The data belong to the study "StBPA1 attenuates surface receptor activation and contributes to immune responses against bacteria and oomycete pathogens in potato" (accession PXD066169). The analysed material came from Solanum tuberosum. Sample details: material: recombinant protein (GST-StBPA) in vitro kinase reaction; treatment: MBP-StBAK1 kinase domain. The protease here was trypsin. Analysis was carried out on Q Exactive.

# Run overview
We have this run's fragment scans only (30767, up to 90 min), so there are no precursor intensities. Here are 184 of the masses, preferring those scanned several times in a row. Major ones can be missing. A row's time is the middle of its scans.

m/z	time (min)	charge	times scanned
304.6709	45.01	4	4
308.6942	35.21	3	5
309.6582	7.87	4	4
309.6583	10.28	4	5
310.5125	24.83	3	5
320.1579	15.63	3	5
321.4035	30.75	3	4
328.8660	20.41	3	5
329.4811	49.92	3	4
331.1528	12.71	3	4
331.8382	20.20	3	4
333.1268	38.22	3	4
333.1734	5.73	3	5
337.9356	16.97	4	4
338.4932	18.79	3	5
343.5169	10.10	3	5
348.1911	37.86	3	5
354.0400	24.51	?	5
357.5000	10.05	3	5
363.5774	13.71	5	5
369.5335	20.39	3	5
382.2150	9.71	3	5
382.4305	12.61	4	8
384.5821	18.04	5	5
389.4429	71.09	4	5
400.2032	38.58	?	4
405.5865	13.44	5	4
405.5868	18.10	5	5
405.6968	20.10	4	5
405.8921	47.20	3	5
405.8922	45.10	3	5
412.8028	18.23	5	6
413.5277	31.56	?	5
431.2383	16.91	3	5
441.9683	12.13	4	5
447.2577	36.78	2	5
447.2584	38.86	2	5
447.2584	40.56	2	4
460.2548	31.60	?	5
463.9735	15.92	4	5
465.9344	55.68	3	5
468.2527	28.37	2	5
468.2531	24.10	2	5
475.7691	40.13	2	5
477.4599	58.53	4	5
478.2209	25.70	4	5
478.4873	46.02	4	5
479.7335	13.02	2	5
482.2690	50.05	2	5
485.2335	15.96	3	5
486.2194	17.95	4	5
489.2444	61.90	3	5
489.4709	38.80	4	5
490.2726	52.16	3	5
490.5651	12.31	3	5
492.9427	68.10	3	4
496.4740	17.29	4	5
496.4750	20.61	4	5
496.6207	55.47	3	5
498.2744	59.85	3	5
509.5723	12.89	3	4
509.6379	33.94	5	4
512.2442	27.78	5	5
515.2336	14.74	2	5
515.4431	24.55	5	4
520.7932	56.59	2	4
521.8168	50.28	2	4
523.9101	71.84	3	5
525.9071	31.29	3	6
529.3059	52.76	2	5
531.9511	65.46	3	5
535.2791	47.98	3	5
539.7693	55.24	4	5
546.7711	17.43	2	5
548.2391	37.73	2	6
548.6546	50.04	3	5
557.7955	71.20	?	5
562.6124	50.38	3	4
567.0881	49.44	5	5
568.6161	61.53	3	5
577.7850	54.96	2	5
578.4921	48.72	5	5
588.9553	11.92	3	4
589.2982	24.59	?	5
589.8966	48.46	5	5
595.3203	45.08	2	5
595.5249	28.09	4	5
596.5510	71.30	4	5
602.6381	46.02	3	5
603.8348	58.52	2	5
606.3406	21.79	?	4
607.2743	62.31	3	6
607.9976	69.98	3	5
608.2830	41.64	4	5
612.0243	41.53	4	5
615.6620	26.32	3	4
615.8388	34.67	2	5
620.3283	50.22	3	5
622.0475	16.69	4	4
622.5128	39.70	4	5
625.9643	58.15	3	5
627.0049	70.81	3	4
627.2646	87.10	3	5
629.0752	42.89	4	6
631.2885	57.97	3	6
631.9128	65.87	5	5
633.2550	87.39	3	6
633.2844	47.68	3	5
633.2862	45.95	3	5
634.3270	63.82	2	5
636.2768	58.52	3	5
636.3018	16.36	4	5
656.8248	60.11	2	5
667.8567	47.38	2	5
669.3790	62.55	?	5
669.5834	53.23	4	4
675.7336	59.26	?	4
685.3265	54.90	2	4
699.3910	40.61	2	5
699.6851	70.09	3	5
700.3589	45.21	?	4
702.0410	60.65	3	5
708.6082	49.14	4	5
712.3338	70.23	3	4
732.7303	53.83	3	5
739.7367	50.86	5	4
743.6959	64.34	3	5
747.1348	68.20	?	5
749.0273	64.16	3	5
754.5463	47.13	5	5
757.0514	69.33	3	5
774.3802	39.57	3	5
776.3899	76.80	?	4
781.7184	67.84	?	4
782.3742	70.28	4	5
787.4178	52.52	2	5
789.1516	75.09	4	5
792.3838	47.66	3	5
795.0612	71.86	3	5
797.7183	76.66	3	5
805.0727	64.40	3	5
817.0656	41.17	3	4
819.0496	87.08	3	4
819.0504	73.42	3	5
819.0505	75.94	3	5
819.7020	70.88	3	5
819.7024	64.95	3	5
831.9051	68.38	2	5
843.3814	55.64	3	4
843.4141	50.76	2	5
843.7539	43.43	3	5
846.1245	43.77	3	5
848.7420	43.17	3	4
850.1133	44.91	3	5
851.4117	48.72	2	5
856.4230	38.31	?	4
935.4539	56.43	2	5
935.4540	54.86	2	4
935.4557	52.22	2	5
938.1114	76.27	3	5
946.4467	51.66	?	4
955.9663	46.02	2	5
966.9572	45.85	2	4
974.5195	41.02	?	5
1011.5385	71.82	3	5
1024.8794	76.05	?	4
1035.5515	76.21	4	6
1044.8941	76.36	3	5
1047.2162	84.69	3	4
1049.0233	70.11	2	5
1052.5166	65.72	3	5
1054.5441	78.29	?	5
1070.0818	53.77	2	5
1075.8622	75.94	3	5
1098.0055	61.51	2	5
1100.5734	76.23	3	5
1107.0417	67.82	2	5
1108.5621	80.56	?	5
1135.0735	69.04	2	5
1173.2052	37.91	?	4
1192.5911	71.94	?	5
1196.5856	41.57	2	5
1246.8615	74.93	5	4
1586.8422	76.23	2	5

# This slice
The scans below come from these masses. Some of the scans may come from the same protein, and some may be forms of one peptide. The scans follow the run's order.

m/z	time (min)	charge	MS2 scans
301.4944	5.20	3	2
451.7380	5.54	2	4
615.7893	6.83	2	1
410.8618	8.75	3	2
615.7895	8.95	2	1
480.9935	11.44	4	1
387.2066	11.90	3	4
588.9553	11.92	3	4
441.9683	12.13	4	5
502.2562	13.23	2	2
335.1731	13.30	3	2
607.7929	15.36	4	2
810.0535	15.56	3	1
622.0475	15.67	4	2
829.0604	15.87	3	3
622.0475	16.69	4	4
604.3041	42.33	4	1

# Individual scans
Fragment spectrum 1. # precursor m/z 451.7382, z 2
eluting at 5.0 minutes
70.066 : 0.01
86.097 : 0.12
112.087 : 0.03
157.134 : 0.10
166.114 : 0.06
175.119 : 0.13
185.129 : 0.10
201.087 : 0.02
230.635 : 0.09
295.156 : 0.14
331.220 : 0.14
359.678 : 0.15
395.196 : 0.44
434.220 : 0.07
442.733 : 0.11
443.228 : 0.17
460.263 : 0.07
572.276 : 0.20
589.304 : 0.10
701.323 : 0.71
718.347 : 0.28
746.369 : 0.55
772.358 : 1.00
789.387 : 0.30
Best hit: LAEEERR - 99%
Ion assignments:
y6-NH3 772.358
y5-NH3 701.323
y6 2+ 395.196
y6 789.387
y5 718.347
y4-NH3 572.276
parent-NH3 2+ 443.228
y5 2+ 359.678
y4 2+ 295.156
y2 331.220
y1 175.119
immonium L/I 86.097
parent-H2O 2+ 442.733
a2 157.134
b2 185.129
y4 589.304
y3 460.263
immonium R-NH3 112.087
AE internal 201.087

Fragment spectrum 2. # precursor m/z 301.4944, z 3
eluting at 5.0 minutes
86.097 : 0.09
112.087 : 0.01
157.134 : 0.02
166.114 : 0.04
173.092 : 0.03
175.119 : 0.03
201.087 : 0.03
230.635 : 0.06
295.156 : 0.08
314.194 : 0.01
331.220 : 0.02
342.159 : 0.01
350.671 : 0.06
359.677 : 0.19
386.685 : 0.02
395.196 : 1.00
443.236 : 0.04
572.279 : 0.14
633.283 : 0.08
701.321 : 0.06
Same neutral mass as scan 1, in a different charge state and at about the same time. Shared peaks include that scan's y1, y2, y4 2+, y5 2+ and y6 2+.
Best hit: LAEEERR - 99%
Ion assignments:
y6 2+ 395.196
y5 2+ 359.677
y4-NH3 572.279
immonium L/I 86.097
y4 2+ 295.156
y3 2+ 230.635
y5-H2O 2+ 350.671
y5-NH3 701.321
y2 2+ 166.114
y3-NH3 443.236
y1 175.119
AE-CO internal 173.092
AE internal 201.087
y6-NH3 2+ 386.685
a2 157.134
y2 331.220
y2-NH3 314.194
immonium R-NH3 112.087

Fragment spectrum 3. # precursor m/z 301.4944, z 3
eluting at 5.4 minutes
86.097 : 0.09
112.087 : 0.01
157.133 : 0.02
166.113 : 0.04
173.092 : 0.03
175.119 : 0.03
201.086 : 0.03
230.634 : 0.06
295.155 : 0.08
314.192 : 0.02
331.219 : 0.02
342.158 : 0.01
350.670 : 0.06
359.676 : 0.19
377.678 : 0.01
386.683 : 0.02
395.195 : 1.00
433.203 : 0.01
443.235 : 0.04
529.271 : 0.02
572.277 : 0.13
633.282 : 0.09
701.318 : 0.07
Same precursor as scan 2 and at about the same time. Shared peaks include that scan's y1, y2, y2 2+, y3 2+, y4 2+, y5 2+ and y6 2+.
Best hit: LAEEERR - 99%
Ion assignments:
y6 2+ 395.195
y5 2+ 359.676
y4-NH3 572.277
immonium L/I 86.097
y4 2+ 295.155
y5-NH3 701.318
y3 2+ 230.634
y5-H2O 2+ 350.670
y2 2+ 166.113
y3-NH3 443.235
y1 175.119
AE-CO internal 173.092
AE internal 201.086
y6-NH3 2+ 386.683
a2 157.133
y2 331.219
y2-NH3 314.192
immonium R-NH3 112.087

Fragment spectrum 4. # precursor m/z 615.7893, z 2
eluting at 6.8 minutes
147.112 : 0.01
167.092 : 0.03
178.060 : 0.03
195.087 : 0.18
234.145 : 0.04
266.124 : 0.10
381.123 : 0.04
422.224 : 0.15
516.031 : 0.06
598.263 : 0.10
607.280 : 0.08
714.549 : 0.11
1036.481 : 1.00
Best hit: GHAQENTATSSK - 90%
Ion assignments:
y10 1036.481
b2 195.087
y4 422.224
b3 266.124
parent-NH3 2+ 607.280
y2 234.145
a2 167.092
y1 147.112

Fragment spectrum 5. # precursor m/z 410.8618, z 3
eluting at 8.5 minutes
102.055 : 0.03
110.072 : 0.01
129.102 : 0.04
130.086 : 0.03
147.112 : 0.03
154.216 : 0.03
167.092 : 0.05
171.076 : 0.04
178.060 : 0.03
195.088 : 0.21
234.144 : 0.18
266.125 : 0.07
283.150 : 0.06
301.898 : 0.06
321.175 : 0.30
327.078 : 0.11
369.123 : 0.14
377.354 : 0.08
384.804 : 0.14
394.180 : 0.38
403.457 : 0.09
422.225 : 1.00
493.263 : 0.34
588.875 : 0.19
The same neutral mass as scan 4, in a different charge state, but 2 min later. The peaks in common include scan 4's b2, b3, y1, y2 and y4.
Best hit: GHAQENTATSSK - 99%
Ion assignments:
y4 422.225
b4 394.180
y5 493.263
y3 321.175
b2 195.088
y2 234.144
b3 266.125
a2 167.092
y1-H2O 129.102
y1 147.112
y1-NH3 130.086
immonium E 102.055
immonium H 110.072

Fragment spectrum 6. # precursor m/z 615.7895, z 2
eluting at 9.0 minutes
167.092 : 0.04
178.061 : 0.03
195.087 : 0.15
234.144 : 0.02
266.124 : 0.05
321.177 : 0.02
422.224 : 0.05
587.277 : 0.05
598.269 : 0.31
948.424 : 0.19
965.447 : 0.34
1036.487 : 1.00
Same precursor as scan 4, but 2 min later. The peaks in common include that scan's b2, b3, y2, y4 and y10.
Best hit: GHAQENTATSSK - 99%
Ion assignments:
y10 1036.487
y9 965.447
y9-NH3 948.424
b2 195.087
y11 2+ 587.277
b3 266.124
y4 422.224
a2 167.092
y3 321.177
y2 234.144

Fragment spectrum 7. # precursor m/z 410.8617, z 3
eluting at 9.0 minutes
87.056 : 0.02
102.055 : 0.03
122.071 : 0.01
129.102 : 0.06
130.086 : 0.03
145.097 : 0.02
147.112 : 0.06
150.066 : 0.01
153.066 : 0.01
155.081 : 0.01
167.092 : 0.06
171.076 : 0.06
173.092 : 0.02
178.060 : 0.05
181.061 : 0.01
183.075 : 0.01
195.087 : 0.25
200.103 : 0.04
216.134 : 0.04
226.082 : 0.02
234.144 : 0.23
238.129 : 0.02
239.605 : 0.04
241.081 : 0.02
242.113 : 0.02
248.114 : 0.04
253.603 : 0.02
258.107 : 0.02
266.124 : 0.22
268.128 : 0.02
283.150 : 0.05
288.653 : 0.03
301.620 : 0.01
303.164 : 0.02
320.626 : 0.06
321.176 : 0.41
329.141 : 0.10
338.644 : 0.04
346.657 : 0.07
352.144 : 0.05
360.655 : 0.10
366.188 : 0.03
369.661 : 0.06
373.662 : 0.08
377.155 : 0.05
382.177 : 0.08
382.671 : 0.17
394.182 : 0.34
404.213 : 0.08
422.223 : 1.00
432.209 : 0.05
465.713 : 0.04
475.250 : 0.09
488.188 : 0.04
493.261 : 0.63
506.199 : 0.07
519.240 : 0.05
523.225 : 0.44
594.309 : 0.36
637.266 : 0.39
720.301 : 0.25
The same precursor as scan 5 and at about the same time. Recurring here: that scan's b2, b3, b4, y1, y2, y3, y4 and y5.
Best hit: GHAQENTATSSK - 99%
Ion assignments:
y4 422.223
y5 493.261
b5 523.225
y3 321.176
b6 637.266
y6 594.309
b4 394.182
b2 195.087
b7-H2O 720.301
y2 234.144
b3 266.124
b7-H2O 2+ 360.655
y5-H2O 475.250
y4-H2O 404.213
b5-NH3 506.199
y1 147.112
a2 167.092
y1-H2O 129.102
b7 2+ 369.661
b4-NH3 377.155
y2-H2O 216.134
AQ internal 200.103
b3-H2O 248.114
y1-NH3 130.086
immonium E 102.055
y6-H2O 2+ 288.653
a4 366.188
y3-H2O 303.164
QE internal 258.107
immonium N 87.056
TA-CO internal 145.097
TA internal 173.092
a3 238.129
b5-NH3 2+ 253.603
TA-H2O internal 155.081

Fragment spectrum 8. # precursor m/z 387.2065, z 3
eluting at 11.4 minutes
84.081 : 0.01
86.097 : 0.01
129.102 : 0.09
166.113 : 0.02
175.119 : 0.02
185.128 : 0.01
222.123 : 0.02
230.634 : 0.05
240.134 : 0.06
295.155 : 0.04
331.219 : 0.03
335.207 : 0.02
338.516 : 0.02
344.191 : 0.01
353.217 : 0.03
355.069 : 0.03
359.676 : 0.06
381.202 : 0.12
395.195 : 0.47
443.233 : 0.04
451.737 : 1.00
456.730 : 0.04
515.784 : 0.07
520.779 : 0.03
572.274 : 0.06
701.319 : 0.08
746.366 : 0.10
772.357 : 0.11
Against scan 1, the neutral mass is about 257.14 Da heavier. Shared peaks include scan 1's y1, y2, y4 2+, y5 2+ and y6 2+.
Best hit: EKLAEEERR - 99%
Ion assignments:
y7 2+ 451.737
y6 2+ 395.195
parent-H2O 3+ 381.202
y6-NH3 772.357
y5-NH3 701.319
y8 2+ 515.784
b2-H2O 240.134
y5 2+ 359.676
y4-NH3 572.274
y3 2+ 230.634
y4 2+ 295.155
y3-NH3 443.233
b3-H2O 353.217
y2 331.219
y1 175.119
y3-NH3 2+ 222.123
y2 2+ 166.113
immonium K-NH3 84.081
immonium L/I 86.097
LA internal 185.128
y8 3+ 344.191

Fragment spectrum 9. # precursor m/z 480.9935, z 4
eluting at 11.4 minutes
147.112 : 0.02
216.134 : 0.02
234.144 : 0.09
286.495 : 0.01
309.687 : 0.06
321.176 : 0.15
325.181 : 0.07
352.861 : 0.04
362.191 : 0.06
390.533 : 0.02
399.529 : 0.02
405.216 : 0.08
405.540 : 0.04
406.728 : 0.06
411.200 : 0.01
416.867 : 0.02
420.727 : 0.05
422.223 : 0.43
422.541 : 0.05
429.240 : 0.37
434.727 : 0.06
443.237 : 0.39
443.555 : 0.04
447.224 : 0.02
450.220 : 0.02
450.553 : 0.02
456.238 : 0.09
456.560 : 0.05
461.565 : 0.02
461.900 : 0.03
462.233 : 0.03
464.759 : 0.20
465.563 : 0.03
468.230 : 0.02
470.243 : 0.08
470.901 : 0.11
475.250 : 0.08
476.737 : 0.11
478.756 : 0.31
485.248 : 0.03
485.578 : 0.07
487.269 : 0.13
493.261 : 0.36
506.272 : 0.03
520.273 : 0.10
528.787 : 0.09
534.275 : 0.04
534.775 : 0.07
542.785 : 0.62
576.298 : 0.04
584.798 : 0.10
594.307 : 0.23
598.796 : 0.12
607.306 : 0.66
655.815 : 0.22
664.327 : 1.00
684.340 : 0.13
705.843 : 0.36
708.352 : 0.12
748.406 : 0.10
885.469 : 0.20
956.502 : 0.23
Against scan 6, the neutral mass is about 690.38 Da heavier. Recurring here: scan 6's y2, y3 and y4. Shifted by that mass: that scan's b2 to 885.469 (b7 here), b3 to 956.502 (b8 here).
Best hit: RTFTK(cam)GHAQENTATSSK - 65%; alternatively RTFTKGH(cam)AQENTATSSK - 10%
These differ only in where the modification sits.
Ion assignments for the leading candidate:
b11 2+ 664.327
b10 2+ 607.306
b9 2+ 542.785
y4 422.223
b7 2+ 443.237
b12-H2O 2+ 705.843
y5 493.261
b8 2+ 478.756
y6 594.307
b8 956.502
b11-NH3 2+ 655.815
b7 885.469
y3 321.176
b10-NH3 2+ 598.796
y7 708.352
parent-NH3 4+ 476.737
b6 748.406
y2 234.144
y5-H2O 475.250
b8-NH3 2+ 470.243
b7-NH3 2+ 434.727
b9 3+ 362.191
y6-H2O 576.298
b4 506.272
y1 147.112
y2-H2O 216.134

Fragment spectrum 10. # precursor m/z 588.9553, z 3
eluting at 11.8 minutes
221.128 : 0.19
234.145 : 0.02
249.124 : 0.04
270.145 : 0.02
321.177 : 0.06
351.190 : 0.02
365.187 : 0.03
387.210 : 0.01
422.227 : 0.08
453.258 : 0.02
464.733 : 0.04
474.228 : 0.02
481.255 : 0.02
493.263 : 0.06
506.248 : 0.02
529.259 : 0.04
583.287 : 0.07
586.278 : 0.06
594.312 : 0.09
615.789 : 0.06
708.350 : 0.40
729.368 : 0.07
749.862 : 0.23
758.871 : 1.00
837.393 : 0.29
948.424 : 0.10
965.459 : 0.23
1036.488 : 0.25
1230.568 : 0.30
Against scan 6, the neutral mass is about 534.28 Da heavier. Recurring here: that scan's y2, y3, y4, y9 and y10. Moved by the same mass: scan 6's b2 to 729.368 (b6 here).
Best hit: TFTK(cam)GHAQENTATSSK - 60%; alternatively TFTKGH(cam)AQENTATSSK - 10%
These differ only in where the modification sits.
Ion assignments for the leading candidate:
y14 2+ 758.871
y7 708.350
y12 1230.568
y8 837.393
y10 1036.488
y14-H2O 2+ 749.862
y9 965.459
a2 221.128
y9-NH3 948.424
y6 594.312
y4 422.227
parent-NH3 3+ 583.287
b6 729.368
y5 493.263
b10 2+ 586.278
y12 2+ 615.789
y3 321.177
b8 2+ 464.733
b2 249.124
b9 2+ 529.259
b6 2+ 365.187
y14 3+ 506.248
TK(cam)GH internal 481.255
y2 234.145
y9-H2O 2+ 474.228

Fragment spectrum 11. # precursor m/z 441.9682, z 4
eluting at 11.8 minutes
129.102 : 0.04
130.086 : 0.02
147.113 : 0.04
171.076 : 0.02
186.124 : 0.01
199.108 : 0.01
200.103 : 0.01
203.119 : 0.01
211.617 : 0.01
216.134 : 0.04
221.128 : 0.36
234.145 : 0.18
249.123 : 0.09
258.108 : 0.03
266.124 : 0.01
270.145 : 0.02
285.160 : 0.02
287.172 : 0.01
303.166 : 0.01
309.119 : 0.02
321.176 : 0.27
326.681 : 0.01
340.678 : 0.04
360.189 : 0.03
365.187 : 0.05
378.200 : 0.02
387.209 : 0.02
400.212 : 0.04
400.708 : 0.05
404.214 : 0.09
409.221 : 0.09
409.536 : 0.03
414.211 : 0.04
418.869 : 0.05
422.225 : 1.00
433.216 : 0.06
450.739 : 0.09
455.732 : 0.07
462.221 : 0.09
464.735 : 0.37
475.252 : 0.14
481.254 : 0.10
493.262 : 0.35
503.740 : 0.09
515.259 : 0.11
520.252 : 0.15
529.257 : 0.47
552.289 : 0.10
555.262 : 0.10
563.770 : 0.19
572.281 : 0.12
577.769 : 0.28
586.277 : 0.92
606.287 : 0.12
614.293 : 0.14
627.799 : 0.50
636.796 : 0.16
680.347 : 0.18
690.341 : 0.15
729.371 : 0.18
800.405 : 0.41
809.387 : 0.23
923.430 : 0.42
Best hit: TFTK(cam)GHAQENTATSSK - 40%; alternatively TFTKGH(cam)AQENTATSSK - 25%; alternatively (cam)-TFTKGHAQENTATSSK - 10%
These differ only in where the modification sits.
Ion assignments for the leading candidate:
y4 422.225
b10 2+ 586.277
b11-H2O 2+ 627.799
b9 2+ 529.257
b7 800.405
b8 2+ 464.735
a2 221.128
y5 493.262
b10-NH3 2+ 577.769
y3 321.176
y2 234.145
b6 729.371
b11 2+ 636.796
b9-H2O 2+ 520.252
y7-H2O 690.341
y5-H2O 475.252
TK(cam)GH internal 481.254
y4-H2O 404.214
b2 249.123
b8-H2O 2+ 455.732
b6 2+ 365.187
b7 2+ 400.708
y2-H2O 216.134
y1 147.113
y1-H2O 129.102
QE internal 258.108
y1-NH3 130.086
TK(cam) internal 287.172
AQ internal 200.103
y3-H2O 303.166
y4 2+ 211.617
GHA internal 266.124

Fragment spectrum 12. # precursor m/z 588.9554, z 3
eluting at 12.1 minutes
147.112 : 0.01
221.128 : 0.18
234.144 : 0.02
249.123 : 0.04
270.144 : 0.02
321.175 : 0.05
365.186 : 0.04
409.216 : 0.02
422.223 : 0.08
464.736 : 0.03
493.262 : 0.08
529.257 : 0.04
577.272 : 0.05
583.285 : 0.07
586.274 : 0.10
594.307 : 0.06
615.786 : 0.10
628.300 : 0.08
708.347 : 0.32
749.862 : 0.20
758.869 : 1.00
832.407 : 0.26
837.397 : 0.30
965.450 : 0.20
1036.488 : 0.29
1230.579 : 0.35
Best hit: TFTK(cam)GHAQENTATSSK - 45%; alternatively TFTKGH(cam)AQENTATSSK - 25%
These differ only in where the modification sits.
Ion assignments for the leading candidate:
y14 2+ 758.869
y12 1230.579
y7 708.347
y8 837.397
y10 1036.488
y15 2+ 832.407
y9 965.450
y14-H2O 2+ 749.862
a2 221.128
b10 2+ 586.274
y12 2+ 615.786
y4 422.223
y5 493.262
parent-NH3 3+ 583.285
y6 594.307
y6-NH3 577.272
y3 321.175
b9 2+ 529.257
b2 249.123
b6 2+ 365.186
b8 2+ 464.736
y2 234.144
y1 147.112

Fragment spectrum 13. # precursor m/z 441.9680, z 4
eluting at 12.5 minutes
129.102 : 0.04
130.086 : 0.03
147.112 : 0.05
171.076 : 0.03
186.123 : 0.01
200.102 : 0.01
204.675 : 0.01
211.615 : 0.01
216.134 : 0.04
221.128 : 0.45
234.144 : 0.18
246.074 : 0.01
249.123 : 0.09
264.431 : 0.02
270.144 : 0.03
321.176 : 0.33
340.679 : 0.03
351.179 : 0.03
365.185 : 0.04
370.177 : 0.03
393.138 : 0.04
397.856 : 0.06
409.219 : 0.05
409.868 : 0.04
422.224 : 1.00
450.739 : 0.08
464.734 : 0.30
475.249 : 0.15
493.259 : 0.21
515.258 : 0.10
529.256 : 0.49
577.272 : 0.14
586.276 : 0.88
Best hit: TFTK(cam)GHAQENTATSSK - 35%; alternatively TFTKGH(cam)AQENTATSSK - 25%; alternatively (cam)-TFTKGHAQENTATSSK - 10%
These differ only in where the modification sits.
Ion assignments for the leading candidate:
y4 422.224
b10 2+ 586.276
b9 2+ 529.256
a2 221.128
y3 321.176
b8 2+ 464.734
y5 493.259
y2 234.144
y5-H2O 475.249
b2 249.123
y1 147.112
y1-H2O 129.102
b6 2+ 365.185
y2-H2O 216.134
y1-NH3 130.086
AQ internal 200.102
y4 2+ 211.615

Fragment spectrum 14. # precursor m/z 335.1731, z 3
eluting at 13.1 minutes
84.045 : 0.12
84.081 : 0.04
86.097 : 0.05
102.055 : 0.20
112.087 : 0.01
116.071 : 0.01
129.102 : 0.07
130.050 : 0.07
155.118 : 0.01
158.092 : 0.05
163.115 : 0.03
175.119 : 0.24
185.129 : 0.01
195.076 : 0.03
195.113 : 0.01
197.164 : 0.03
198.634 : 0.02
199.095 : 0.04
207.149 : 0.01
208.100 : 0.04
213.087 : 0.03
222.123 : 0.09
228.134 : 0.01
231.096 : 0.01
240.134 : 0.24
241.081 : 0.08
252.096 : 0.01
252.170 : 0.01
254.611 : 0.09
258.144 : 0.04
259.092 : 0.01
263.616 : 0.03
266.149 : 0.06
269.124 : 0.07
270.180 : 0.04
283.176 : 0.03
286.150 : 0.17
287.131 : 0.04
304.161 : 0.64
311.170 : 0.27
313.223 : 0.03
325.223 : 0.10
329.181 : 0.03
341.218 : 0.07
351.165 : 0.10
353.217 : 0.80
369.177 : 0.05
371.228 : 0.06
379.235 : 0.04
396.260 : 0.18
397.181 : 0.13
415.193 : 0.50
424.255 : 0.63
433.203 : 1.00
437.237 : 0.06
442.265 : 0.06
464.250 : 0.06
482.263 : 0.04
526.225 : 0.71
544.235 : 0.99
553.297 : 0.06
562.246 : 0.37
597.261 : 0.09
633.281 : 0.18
Best hit: EKLAEEER - 99%
Ion assignments:
y3 433.203
y4-H2O 544.235
b3-H2O 353.217
y2 304.161
b4-H2O 424.255
y3-H2O 415.193
y4 562.246
b2-H2O 240.134
y1 175.119
a1 102.055
y5 633.281
y2-H2O 286.150
immonium E-H2O 84.045
EE-H2O internal 241.081
b5-H2O 553.297
b3 371.228
b4 442.265
immonium L/I 86.097
y1-NH3 158.092
y2-NH3 287.131
y3-H2O 2+ 208.100
immonium K-NH3 84.081
b2 258.144
KLA internal 313.223
EE internal 259.092
LA internal 185.129
EE-CO internal 231.096
immonium R-NH3 112.087

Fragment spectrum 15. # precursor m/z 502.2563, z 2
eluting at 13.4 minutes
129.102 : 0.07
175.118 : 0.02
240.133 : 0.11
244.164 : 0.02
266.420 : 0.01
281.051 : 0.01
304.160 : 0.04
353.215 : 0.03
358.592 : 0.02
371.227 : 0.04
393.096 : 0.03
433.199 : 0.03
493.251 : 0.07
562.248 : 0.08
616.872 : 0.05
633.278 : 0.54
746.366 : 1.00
Same neutral mass as scan 14, at another charge and at about the same time. The peaks in common include scan 14's b3, y1, y2, y3, y4 and y5.
Best hit: EKLAEEER - 99%
Ion assignments:
y6 746.366
y5 633.278
b2-H2O 240.133
y4 562.248
parent-H2O 2+ 493.251
b3 371.227
y2 304.160
y3 433.199
b3-H2O 353.215
y1 175.118

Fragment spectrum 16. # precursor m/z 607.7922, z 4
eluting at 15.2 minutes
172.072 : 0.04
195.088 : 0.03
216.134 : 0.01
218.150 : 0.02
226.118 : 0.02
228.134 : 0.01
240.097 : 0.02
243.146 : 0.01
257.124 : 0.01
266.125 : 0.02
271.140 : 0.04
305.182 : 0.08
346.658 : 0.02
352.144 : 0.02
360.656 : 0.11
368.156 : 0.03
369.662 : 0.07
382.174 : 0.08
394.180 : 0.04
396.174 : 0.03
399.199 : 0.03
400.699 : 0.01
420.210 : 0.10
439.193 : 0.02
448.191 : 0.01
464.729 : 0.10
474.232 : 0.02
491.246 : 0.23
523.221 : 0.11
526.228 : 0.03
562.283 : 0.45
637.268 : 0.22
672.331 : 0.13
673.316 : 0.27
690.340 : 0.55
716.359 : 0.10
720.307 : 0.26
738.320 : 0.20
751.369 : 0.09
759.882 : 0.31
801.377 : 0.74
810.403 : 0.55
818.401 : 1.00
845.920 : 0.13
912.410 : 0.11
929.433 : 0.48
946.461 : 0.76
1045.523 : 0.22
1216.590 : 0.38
Relative to scan 5, the neutral mass is about 1197.58 Da heavier. Recurring here: that scan's b2, b3 and b4.
Best hit: GHAQENTATSSKGNVQQQAADSAK - 99%
Ion assignments:
y8 818.401
y9 946.461
y8-NH3 801.377
y16 2+ 810.403
y7 690.340
y9-NH3 929.433
y6 562.283
y12 1216.590
y15 2+ 759.882
y7-NH3 673.316
b7-H2O 720.307
y5 491.246
b6 637.268
y10 1045.523
b7 738.320
y7-H2O 672.331
y17 2+ 845.920
b7-H2O 2+ 360.656
b5 523.221
y4 420.210
y9-H2O 2+ 464.729
y14 2+ 716.359
y15-NH3 2+ 751.369
y3 305.182
b7 2+ 369.662
b4 394.180
GNV internal 271.140
GN internal 172.072
b2 195.088
b8-H2O 2+ 396.174
GNVQ internal 399.199
b3 266.125
y2 218.150
VQ internal 228.134
QQ internal 257.124
y8-H2O 2+ 400.699
SK internal 216.134

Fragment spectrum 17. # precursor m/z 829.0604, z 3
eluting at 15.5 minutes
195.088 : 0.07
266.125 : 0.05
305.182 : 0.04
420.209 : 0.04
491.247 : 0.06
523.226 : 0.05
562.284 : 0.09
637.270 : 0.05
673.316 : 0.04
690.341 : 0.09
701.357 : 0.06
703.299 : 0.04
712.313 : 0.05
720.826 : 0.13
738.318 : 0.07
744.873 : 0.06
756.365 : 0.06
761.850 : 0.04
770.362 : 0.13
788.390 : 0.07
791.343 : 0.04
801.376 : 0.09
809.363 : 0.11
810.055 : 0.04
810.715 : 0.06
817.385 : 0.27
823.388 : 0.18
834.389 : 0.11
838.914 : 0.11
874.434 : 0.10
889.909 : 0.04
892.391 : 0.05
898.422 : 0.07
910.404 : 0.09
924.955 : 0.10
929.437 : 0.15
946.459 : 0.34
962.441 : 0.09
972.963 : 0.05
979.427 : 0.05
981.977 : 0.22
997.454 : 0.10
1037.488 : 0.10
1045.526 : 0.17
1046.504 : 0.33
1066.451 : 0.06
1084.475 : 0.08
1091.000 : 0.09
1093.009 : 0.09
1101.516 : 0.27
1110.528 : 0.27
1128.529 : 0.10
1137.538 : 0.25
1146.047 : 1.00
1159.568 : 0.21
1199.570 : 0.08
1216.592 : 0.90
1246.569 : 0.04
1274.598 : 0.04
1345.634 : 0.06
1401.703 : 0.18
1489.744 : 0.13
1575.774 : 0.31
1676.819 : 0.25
Relative to scan 16, the neutral mass is about 57.02 Da heavier. Recurring here: scan 16's y3, y4, y5, y6, y7, y9, y10 and y12. Shifted by that mass, divided by the ion's charge: that scan's y14 2+ to 744.873, y15 2+ to 788.390, y16 2+ to 838.914, y17 2+ to 874.434.
Best hit: GHAQENTATSSK(cam)GNVQQQAADSAK - 90%
Ion assignments:
y22 2+ 1146.047
y12 1216.592
y9 946.459
y20 2+ 1046.504
y15 1575.774
y21-H2O 2+ 1101.516
y21 2+ 1110.528
y22-NH3 2+ 1137.538
y16 1676.819
y19 2+ 981.977
y11 1159.568
y13 1401.703
parent-NH3 3+ 823.388
y10 1045.526
y9-NH3 929.437
b14 2+ 720.826
b15 2+ 770.362
y16 2+ 838.914
b16 2+ 834.389
y20-H2O 2+ 1037.488
y17 2+ 874.434
y18 2+ 924.955
y7 690.341
b9 910.404
b18 2+ 962.441
b21 2+ 1091.000
y6 562.284
y8-NH3 801.376
y12-NH3 1199.570
b11 1084.475
b17 2+ 898.422
y15 2+ 788.390
b7 738.318
b2 195.088
b11-H2O 1066.451
y13 2+ 701.357
y5 491.247
y14 2+ 744.873
b9-H2O 892.391
b5 523.226
b3 266.125
b6 637.270
y19-H2O 2+ 972.963
b14-NH3 2+ 712.313
b10-H2O 979.427
b8-H2O 791.343
y4 420.209
y7-NH3 673.316
b15-NH3 2+ 761.850
y23 3+ 810.055
y3 305.182
b17-NH3 2+ 889.909

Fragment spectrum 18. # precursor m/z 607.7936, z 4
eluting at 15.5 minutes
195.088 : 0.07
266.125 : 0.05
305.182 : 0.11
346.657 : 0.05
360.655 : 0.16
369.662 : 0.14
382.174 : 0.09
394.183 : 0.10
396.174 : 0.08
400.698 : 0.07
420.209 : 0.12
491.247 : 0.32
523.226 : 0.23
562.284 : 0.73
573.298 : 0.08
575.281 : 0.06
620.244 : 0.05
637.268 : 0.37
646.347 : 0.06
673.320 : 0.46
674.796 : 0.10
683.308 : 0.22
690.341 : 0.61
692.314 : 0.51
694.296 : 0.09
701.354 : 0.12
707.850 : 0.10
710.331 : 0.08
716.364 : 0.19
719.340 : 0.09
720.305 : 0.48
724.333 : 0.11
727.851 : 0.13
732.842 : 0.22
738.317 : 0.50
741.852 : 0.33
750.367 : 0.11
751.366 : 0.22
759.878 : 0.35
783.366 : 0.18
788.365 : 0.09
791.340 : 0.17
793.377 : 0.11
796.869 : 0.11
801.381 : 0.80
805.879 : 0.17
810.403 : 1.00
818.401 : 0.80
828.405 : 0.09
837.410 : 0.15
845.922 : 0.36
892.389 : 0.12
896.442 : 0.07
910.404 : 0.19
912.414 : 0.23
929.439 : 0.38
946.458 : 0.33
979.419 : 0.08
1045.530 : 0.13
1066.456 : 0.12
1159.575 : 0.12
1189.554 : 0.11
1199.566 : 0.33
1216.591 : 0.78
The same precursor as scan 16 and at about the same time. Shared peaks include scan 16's y8, y9, y10, y12, y14 2+, y15 2+, y16 2+ and y17 2+.
Best hit: GHAQENTATSSKGNVQQQAADSAK - 99%
Ion assignments:
y16 2+ 810.403
y8 818.401
y8-NH3 801.381
y12 1216.591
y6 562.284
y7 690.341
b14 2+ 692.314
b7 738.317
b7-H2O 720.305
y7-NH3 673.320
y9-NH3 929.439
b6 637.268
y17 2+ 845.922
y15 2+ 759.878
y9 946.458
b15 2+ 741.852
y12-NH3 1199.566
y5 491.247
b5 523.226
b14-H2O 2+ 683.308
b15-H2O 2+ 732.842
y15-NH3 2+ 751.366
y14 2+ 716.364
b9 910.404
b8-H2O 791.340
b16 2+ 805.879
b7-H2O 2+ 360.655
y17-NH3 2+ 837.410
b7 2+ 369.662
y10 1045.530
y4 420.209
b9-H2O 892.389
y11 1159.575
b11-H2O 1066.456
y3 305.182
b16-H2O 2+ 796.869
y14-NH3 2+ 707.850
b4 394.183
b8-H2O 2+ 396.174
b10-H2O 979.419
y18 2+ 896.442
b2 195.088
y8-H2O 2+ 400.698
b6-NH3 620.244
b3 266.125

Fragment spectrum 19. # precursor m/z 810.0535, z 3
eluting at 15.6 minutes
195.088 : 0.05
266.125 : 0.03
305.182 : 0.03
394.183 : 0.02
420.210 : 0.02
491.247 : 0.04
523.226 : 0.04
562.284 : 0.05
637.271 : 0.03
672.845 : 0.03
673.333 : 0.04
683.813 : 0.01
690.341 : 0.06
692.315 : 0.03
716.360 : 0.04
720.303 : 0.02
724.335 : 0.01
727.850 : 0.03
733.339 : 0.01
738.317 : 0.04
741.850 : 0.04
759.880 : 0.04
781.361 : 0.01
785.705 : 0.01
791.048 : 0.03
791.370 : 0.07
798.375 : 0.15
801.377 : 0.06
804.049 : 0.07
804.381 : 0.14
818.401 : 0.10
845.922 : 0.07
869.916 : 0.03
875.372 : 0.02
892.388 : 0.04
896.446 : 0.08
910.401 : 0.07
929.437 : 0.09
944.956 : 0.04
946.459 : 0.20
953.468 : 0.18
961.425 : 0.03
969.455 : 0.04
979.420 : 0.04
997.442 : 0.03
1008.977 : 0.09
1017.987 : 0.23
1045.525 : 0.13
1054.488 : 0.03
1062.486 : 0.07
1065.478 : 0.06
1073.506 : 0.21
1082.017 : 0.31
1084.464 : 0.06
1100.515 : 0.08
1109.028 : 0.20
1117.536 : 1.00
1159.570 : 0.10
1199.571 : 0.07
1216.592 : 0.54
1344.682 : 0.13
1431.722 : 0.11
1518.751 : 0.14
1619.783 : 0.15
Same neutral mass as scan 16, at another charge and at about the same time. Shared peaks include that scan's y7, y8, y9, y10, y12, y14 2+, y15 2+ and y17 2+.
Best hit: GHAQENTATSSKGNVQQQAADSAK - 99%
Ion assignments:
y22 2+ 1117.536
y12 1216.592
y21 2+ 1082.017
y20 2+ 1017.987
y21-NH3 2+ 1073.506
y22-NH3 2+ 1109.028
y9 946.459
y19 2+ 953.468
y15 1518.751
parent-NH3 3+ 804.381
y10 1045.525
y13 1344.682
y14 1431.722
y11 1159.570
y8 818.401
y20-H2O 2+ 1008.977
y9-NH3 929.437
y18 2+ 896.446
parent-H2O 3+ 804.049
y17 2+ 845.922
b21 2+ 1062.486
b9 910.401
y12-NH3 1199.571
b11 1084.464
y7 690.341
y8-NH3 801.377
b2 195.088
y6 562.284
b15 2+ 741.850
y15 2+ 759.880
b7 738.317
y14 2+ 716.360
y19-NH3 2+ 944.956
b10-H2O 979.420
b9-H2O 892.388
b5 523.226
b19 2+ 969.455
y5 491.247
b14 2+ 692.315
b10 997.442
b3 266.125
y23 3+ 791.048
b6 637.271
y3 305.182
b17 2+ 869.916
y13 2+ 672.845
y4 420.210
b7-H2O 720.303
b4 394.183
b15-NH3 2+ 733.339

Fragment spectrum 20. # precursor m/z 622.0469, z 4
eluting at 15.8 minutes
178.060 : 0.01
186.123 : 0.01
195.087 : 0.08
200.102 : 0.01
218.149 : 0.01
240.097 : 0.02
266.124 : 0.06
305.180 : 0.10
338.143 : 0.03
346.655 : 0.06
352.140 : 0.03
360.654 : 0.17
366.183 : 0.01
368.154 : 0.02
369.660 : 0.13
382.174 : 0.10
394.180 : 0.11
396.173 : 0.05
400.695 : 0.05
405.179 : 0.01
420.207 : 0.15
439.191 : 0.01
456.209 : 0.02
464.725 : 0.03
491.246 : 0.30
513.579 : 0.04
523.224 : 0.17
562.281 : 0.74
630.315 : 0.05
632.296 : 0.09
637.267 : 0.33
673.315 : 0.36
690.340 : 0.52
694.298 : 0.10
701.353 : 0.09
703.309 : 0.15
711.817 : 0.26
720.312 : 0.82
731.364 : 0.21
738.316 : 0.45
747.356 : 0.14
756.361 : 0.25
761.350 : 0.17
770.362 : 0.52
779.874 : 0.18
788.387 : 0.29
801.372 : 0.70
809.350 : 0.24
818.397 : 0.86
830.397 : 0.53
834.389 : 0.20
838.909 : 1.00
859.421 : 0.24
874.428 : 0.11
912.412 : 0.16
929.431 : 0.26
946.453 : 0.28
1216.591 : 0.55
The same neutral mass as scan 17, in a different charge state and at about the same time. Recurring here: that scan's y6, y7, y9, y12, y13 2+, y15 2+, y16 2+ and y17 2+.
Best hit: GHAQENTATSSK(cam)GNVQQQAADSAK - 75%
Ion assignments:
y16 2+ 838.909
y8 818.397
y6 562.281
y8-NH3 801.372
y12 1216.591
y16-NH3 2+ 830.397
y7 690.340
b15 2+ 770.362
b7 738.316
y7-NH3 673.315
b6 637.267
y5 491.246
y15 2+ 788.387
y9 946.453
y9-NH3 929.431
b14-H2O 2+ 711.817
b8 809.350
b16 2+ 834.389
y15-NH3 2+ 779.874
b7-H2O 2+ 360.654
b5 523.224
b15-H2O 2+ 761.350
y4 420.207
b7 2+ 369.660
y17 2+ 874.428
b4 394.180
y3 305.180
y13 2+ 701.353
b2 195.087
b3 266.124
b8-H2O 2+ 396.173
y8-H2O 2+ 400.695
y9-H2O 2+ 464.725
b8 2+ 405.179
y2 218.149
AQ internal 200.102

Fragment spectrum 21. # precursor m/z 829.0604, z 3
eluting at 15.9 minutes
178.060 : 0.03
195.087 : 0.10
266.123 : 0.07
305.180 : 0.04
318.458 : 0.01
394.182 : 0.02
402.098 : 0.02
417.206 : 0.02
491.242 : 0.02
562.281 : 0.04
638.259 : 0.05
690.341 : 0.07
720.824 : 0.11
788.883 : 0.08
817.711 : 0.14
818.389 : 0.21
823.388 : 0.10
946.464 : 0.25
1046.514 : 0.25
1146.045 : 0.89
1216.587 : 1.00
Best hit: GHAQENTATSSK(cam)GNVQQQAADSAK - 35%; alternatively GHAQE(cam)NTATSSKGNVQQQAADSAK - 5%
These differ only in where the modification sits.
Ion assignments for the leading candidate:
y12 1216.587
y22 2+ 1146.045
y20 2+ 1046.514
y9 946.464
y8 818.389
b14 2+ 720.824
parent-NH3 3+ 823.388
b2 195.087
y7 690.341
b3 266.123
y3 305.180
y6 562.281
y5 491.242
SSK(cam)G internal 417.206
b4 394.182

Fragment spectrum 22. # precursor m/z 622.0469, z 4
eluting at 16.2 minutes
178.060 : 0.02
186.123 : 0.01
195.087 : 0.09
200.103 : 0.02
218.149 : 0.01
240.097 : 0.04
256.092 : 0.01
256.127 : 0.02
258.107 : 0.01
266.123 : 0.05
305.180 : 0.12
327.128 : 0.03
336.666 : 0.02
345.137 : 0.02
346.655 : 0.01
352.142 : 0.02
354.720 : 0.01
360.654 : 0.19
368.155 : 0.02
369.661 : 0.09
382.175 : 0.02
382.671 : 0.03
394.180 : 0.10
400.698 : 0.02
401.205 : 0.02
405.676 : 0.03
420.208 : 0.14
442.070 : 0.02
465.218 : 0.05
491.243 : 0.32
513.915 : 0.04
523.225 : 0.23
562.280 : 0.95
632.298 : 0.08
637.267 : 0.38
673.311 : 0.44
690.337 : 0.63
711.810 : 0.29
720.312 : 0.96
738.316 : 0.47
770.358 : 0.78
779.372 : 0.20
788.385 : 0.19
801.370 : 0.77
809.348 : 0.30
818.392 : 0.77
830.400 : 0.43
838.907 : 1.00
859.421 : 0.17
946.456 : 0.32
The same neutral mass as scan 17, in a different charge state. Recurring here: that scan's y3, y4, y5, y6, y7, y9, y15 2+ and y16 2+.
Best hit: GHAQENTATSSK(cam)GNVQQQAADSAK - 65%
Ion assignments:
y16 2+ 838.907
b7-H2O 720.312
y6 562.280
b15 2+ 770.358
y8-NH3 801.370
y8 818.392
y7 690.337
b7 738.316
y7-NH3 673.311
y16-NH3 2+ 830.400
b6 637.267
y5 491.243
y9 946.456
b8 809.348
b14-H2O 2+ 711.810
b5 523.225
y15-H2O 2+ 779.372
b7-H2O 2+ 360.654
y15 2+ 788.385
y4 420.208
y3 305.180
b4 394.180
b7 2+ 369.661
b2 195.087
b3 266.123
y9-NH3 2+ 465.218
QE-H2O internal 240.097
ENT-H2O internal 327.128
ENT internal 345.137
y8-H2O 2+ 400.698
y7-H2O 2+ 336.666
AQ internal 200.103
y2 218.149
QE internal 258.107

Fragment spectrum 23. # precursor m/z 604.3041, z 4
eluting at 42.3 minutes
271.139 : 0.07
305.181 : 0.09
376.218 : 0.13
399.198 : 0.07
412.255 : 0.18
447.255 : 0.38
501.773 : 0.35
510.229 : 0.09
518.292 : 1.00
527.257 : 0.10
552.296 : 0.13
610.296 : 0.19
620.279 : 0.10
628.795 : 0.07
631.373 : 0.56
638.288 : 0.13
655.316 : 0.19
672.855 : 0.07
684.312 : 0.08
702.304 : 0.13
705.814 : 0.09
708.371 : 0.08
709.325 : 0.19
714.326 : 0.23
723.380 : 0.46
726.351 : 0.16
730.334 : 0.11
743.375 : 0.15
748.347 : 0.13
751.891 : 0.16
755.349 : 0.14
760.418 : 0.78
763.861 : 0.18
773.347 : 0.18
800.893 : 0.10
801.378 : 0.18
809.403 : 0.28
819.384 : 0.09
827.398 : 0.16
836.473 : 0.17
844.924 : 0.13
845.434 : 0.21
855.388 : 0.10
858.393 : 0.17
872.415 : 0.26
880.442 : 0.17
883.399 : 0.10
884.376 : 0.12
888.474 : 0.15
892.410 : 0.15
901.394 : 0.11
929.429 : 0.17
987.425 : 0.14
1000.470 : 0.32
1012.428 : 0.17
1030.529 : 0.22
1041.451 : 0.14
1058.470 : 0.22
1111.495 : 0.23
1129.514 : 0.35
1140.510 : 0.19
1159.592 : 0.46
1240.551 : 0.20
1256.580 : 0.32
Best hit: GNVQQQAADSAK(cam)GDVQELAAASAK - 70%
Ion assignments:
y6 518.292
y8 760.418
y7 631.373
y12 1159.592
y5 447.255
y16 2+ 809.403
b14 2+ 714.326
b7-NH3 709.325
b6 655.316
b15 2+ 763.861
y18 2+ 880.442
y15 2+ 751.891
b7 726.351
y9 888.474
y15-NH3 2+ 743.375
b17 2+ 892.410
b15-NH3 2+ 755.349
b6-NH3 638.288
y4 376.218
y17 2+ 844.924
b5 527.257
b17-H2O 2+ 883.399
y16-NH3 2+ 800.893
b16-NH3 2+ 819.384
b5-NH3 510.229
y3 305.181
b14-NH3 2+ 705.814
y14 2+ 708.371
b3 271.139
y13 2+ 672.855
b4 399.198

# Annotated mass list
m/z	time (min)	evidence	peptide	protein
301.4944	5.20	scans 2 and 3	LAEEERR	Nucleic acid binding protein (M1CKN2)
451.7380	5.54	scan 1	LAEEERR	Nucleic acid binding protein (M1CKN2)
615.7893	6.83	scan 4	GHAQENTATSSK	Nucleic acid binding protein (M1CKN2)
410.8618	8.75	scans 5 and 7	GHAQENTATSSK	Nucleic acid binding protein (M1CKN2)
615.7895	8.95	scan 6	GHAQENTATSSK	Nucleic acid binding protein (M1CKN2)
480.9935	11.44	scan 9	RTFTK(cam)GHAQENTATSSK (uncertain)	Nucleic acid binding protein (M1CKN2), if the peptide is right
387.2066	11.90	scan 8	EKLAEEERR	Nucleic acid binding protein (M1CKN2)
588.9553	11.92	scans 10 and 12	TFTK(cam)GHAQENTATSSK (uncertain)	Nucleic acid binding protein (M1CKN2), if the peptide is right
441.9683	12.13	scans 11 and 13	TFTK(cam)GHAQENTATSSK (only a guess)	Nucleic acid binding protein (M1CKN2), if the peptide is right
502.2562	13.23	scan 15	EKLAEEER	Nucleic acid binding protein (M1CKN2)
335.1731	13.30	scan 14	EKLAEEER	Nucleic acid binding protein (M1CKN2)
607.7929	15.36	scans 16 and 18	GHAQENTATSSKGNVQQQAADSAK	Nucleic acid binding protein (M1CKN2)
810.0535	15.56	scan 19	GHAQENTATSSKGNVQQQAADSAK	Nucleic acid binding protein (M1CKN2)
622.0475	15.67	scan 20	GHAQENTATSSK(cam)GNVQQQAADSAK (uncertain)	Nucleic acid binding protein (M1CKN2), if the peptide is right
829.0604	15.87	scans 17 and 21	GHAQENTATSSK(cam)GNVQQQAADSAK	Nucleic acid binding protein (M1CKN2)
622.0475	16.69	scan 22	GHAQENTATSSK(cam)GNVQQQAADSAK (uncertain)	Nucleic acid binding protein (M1CKN2), if the peptide is right
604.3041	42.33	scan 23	GNVQQQAADSAK(cam)GDVQELAAASAK (uncertain)	Nucleic acid binding protein (M1CKN2), if the peptide is right

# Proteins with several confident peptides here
- Scans 1, 2, 3, 4, 5, 6, 7, 8, 14, 15, 16, 17, 18 and 19: 5 peptides of Nucleic acid binding protein (LOC102601596, M1CKN2). These scans cover residues 234-242 and 247-270 of its 340 residues. Scans 9, 10, 11, 12, 13, 20, 21, 22 and 23 may belong here too.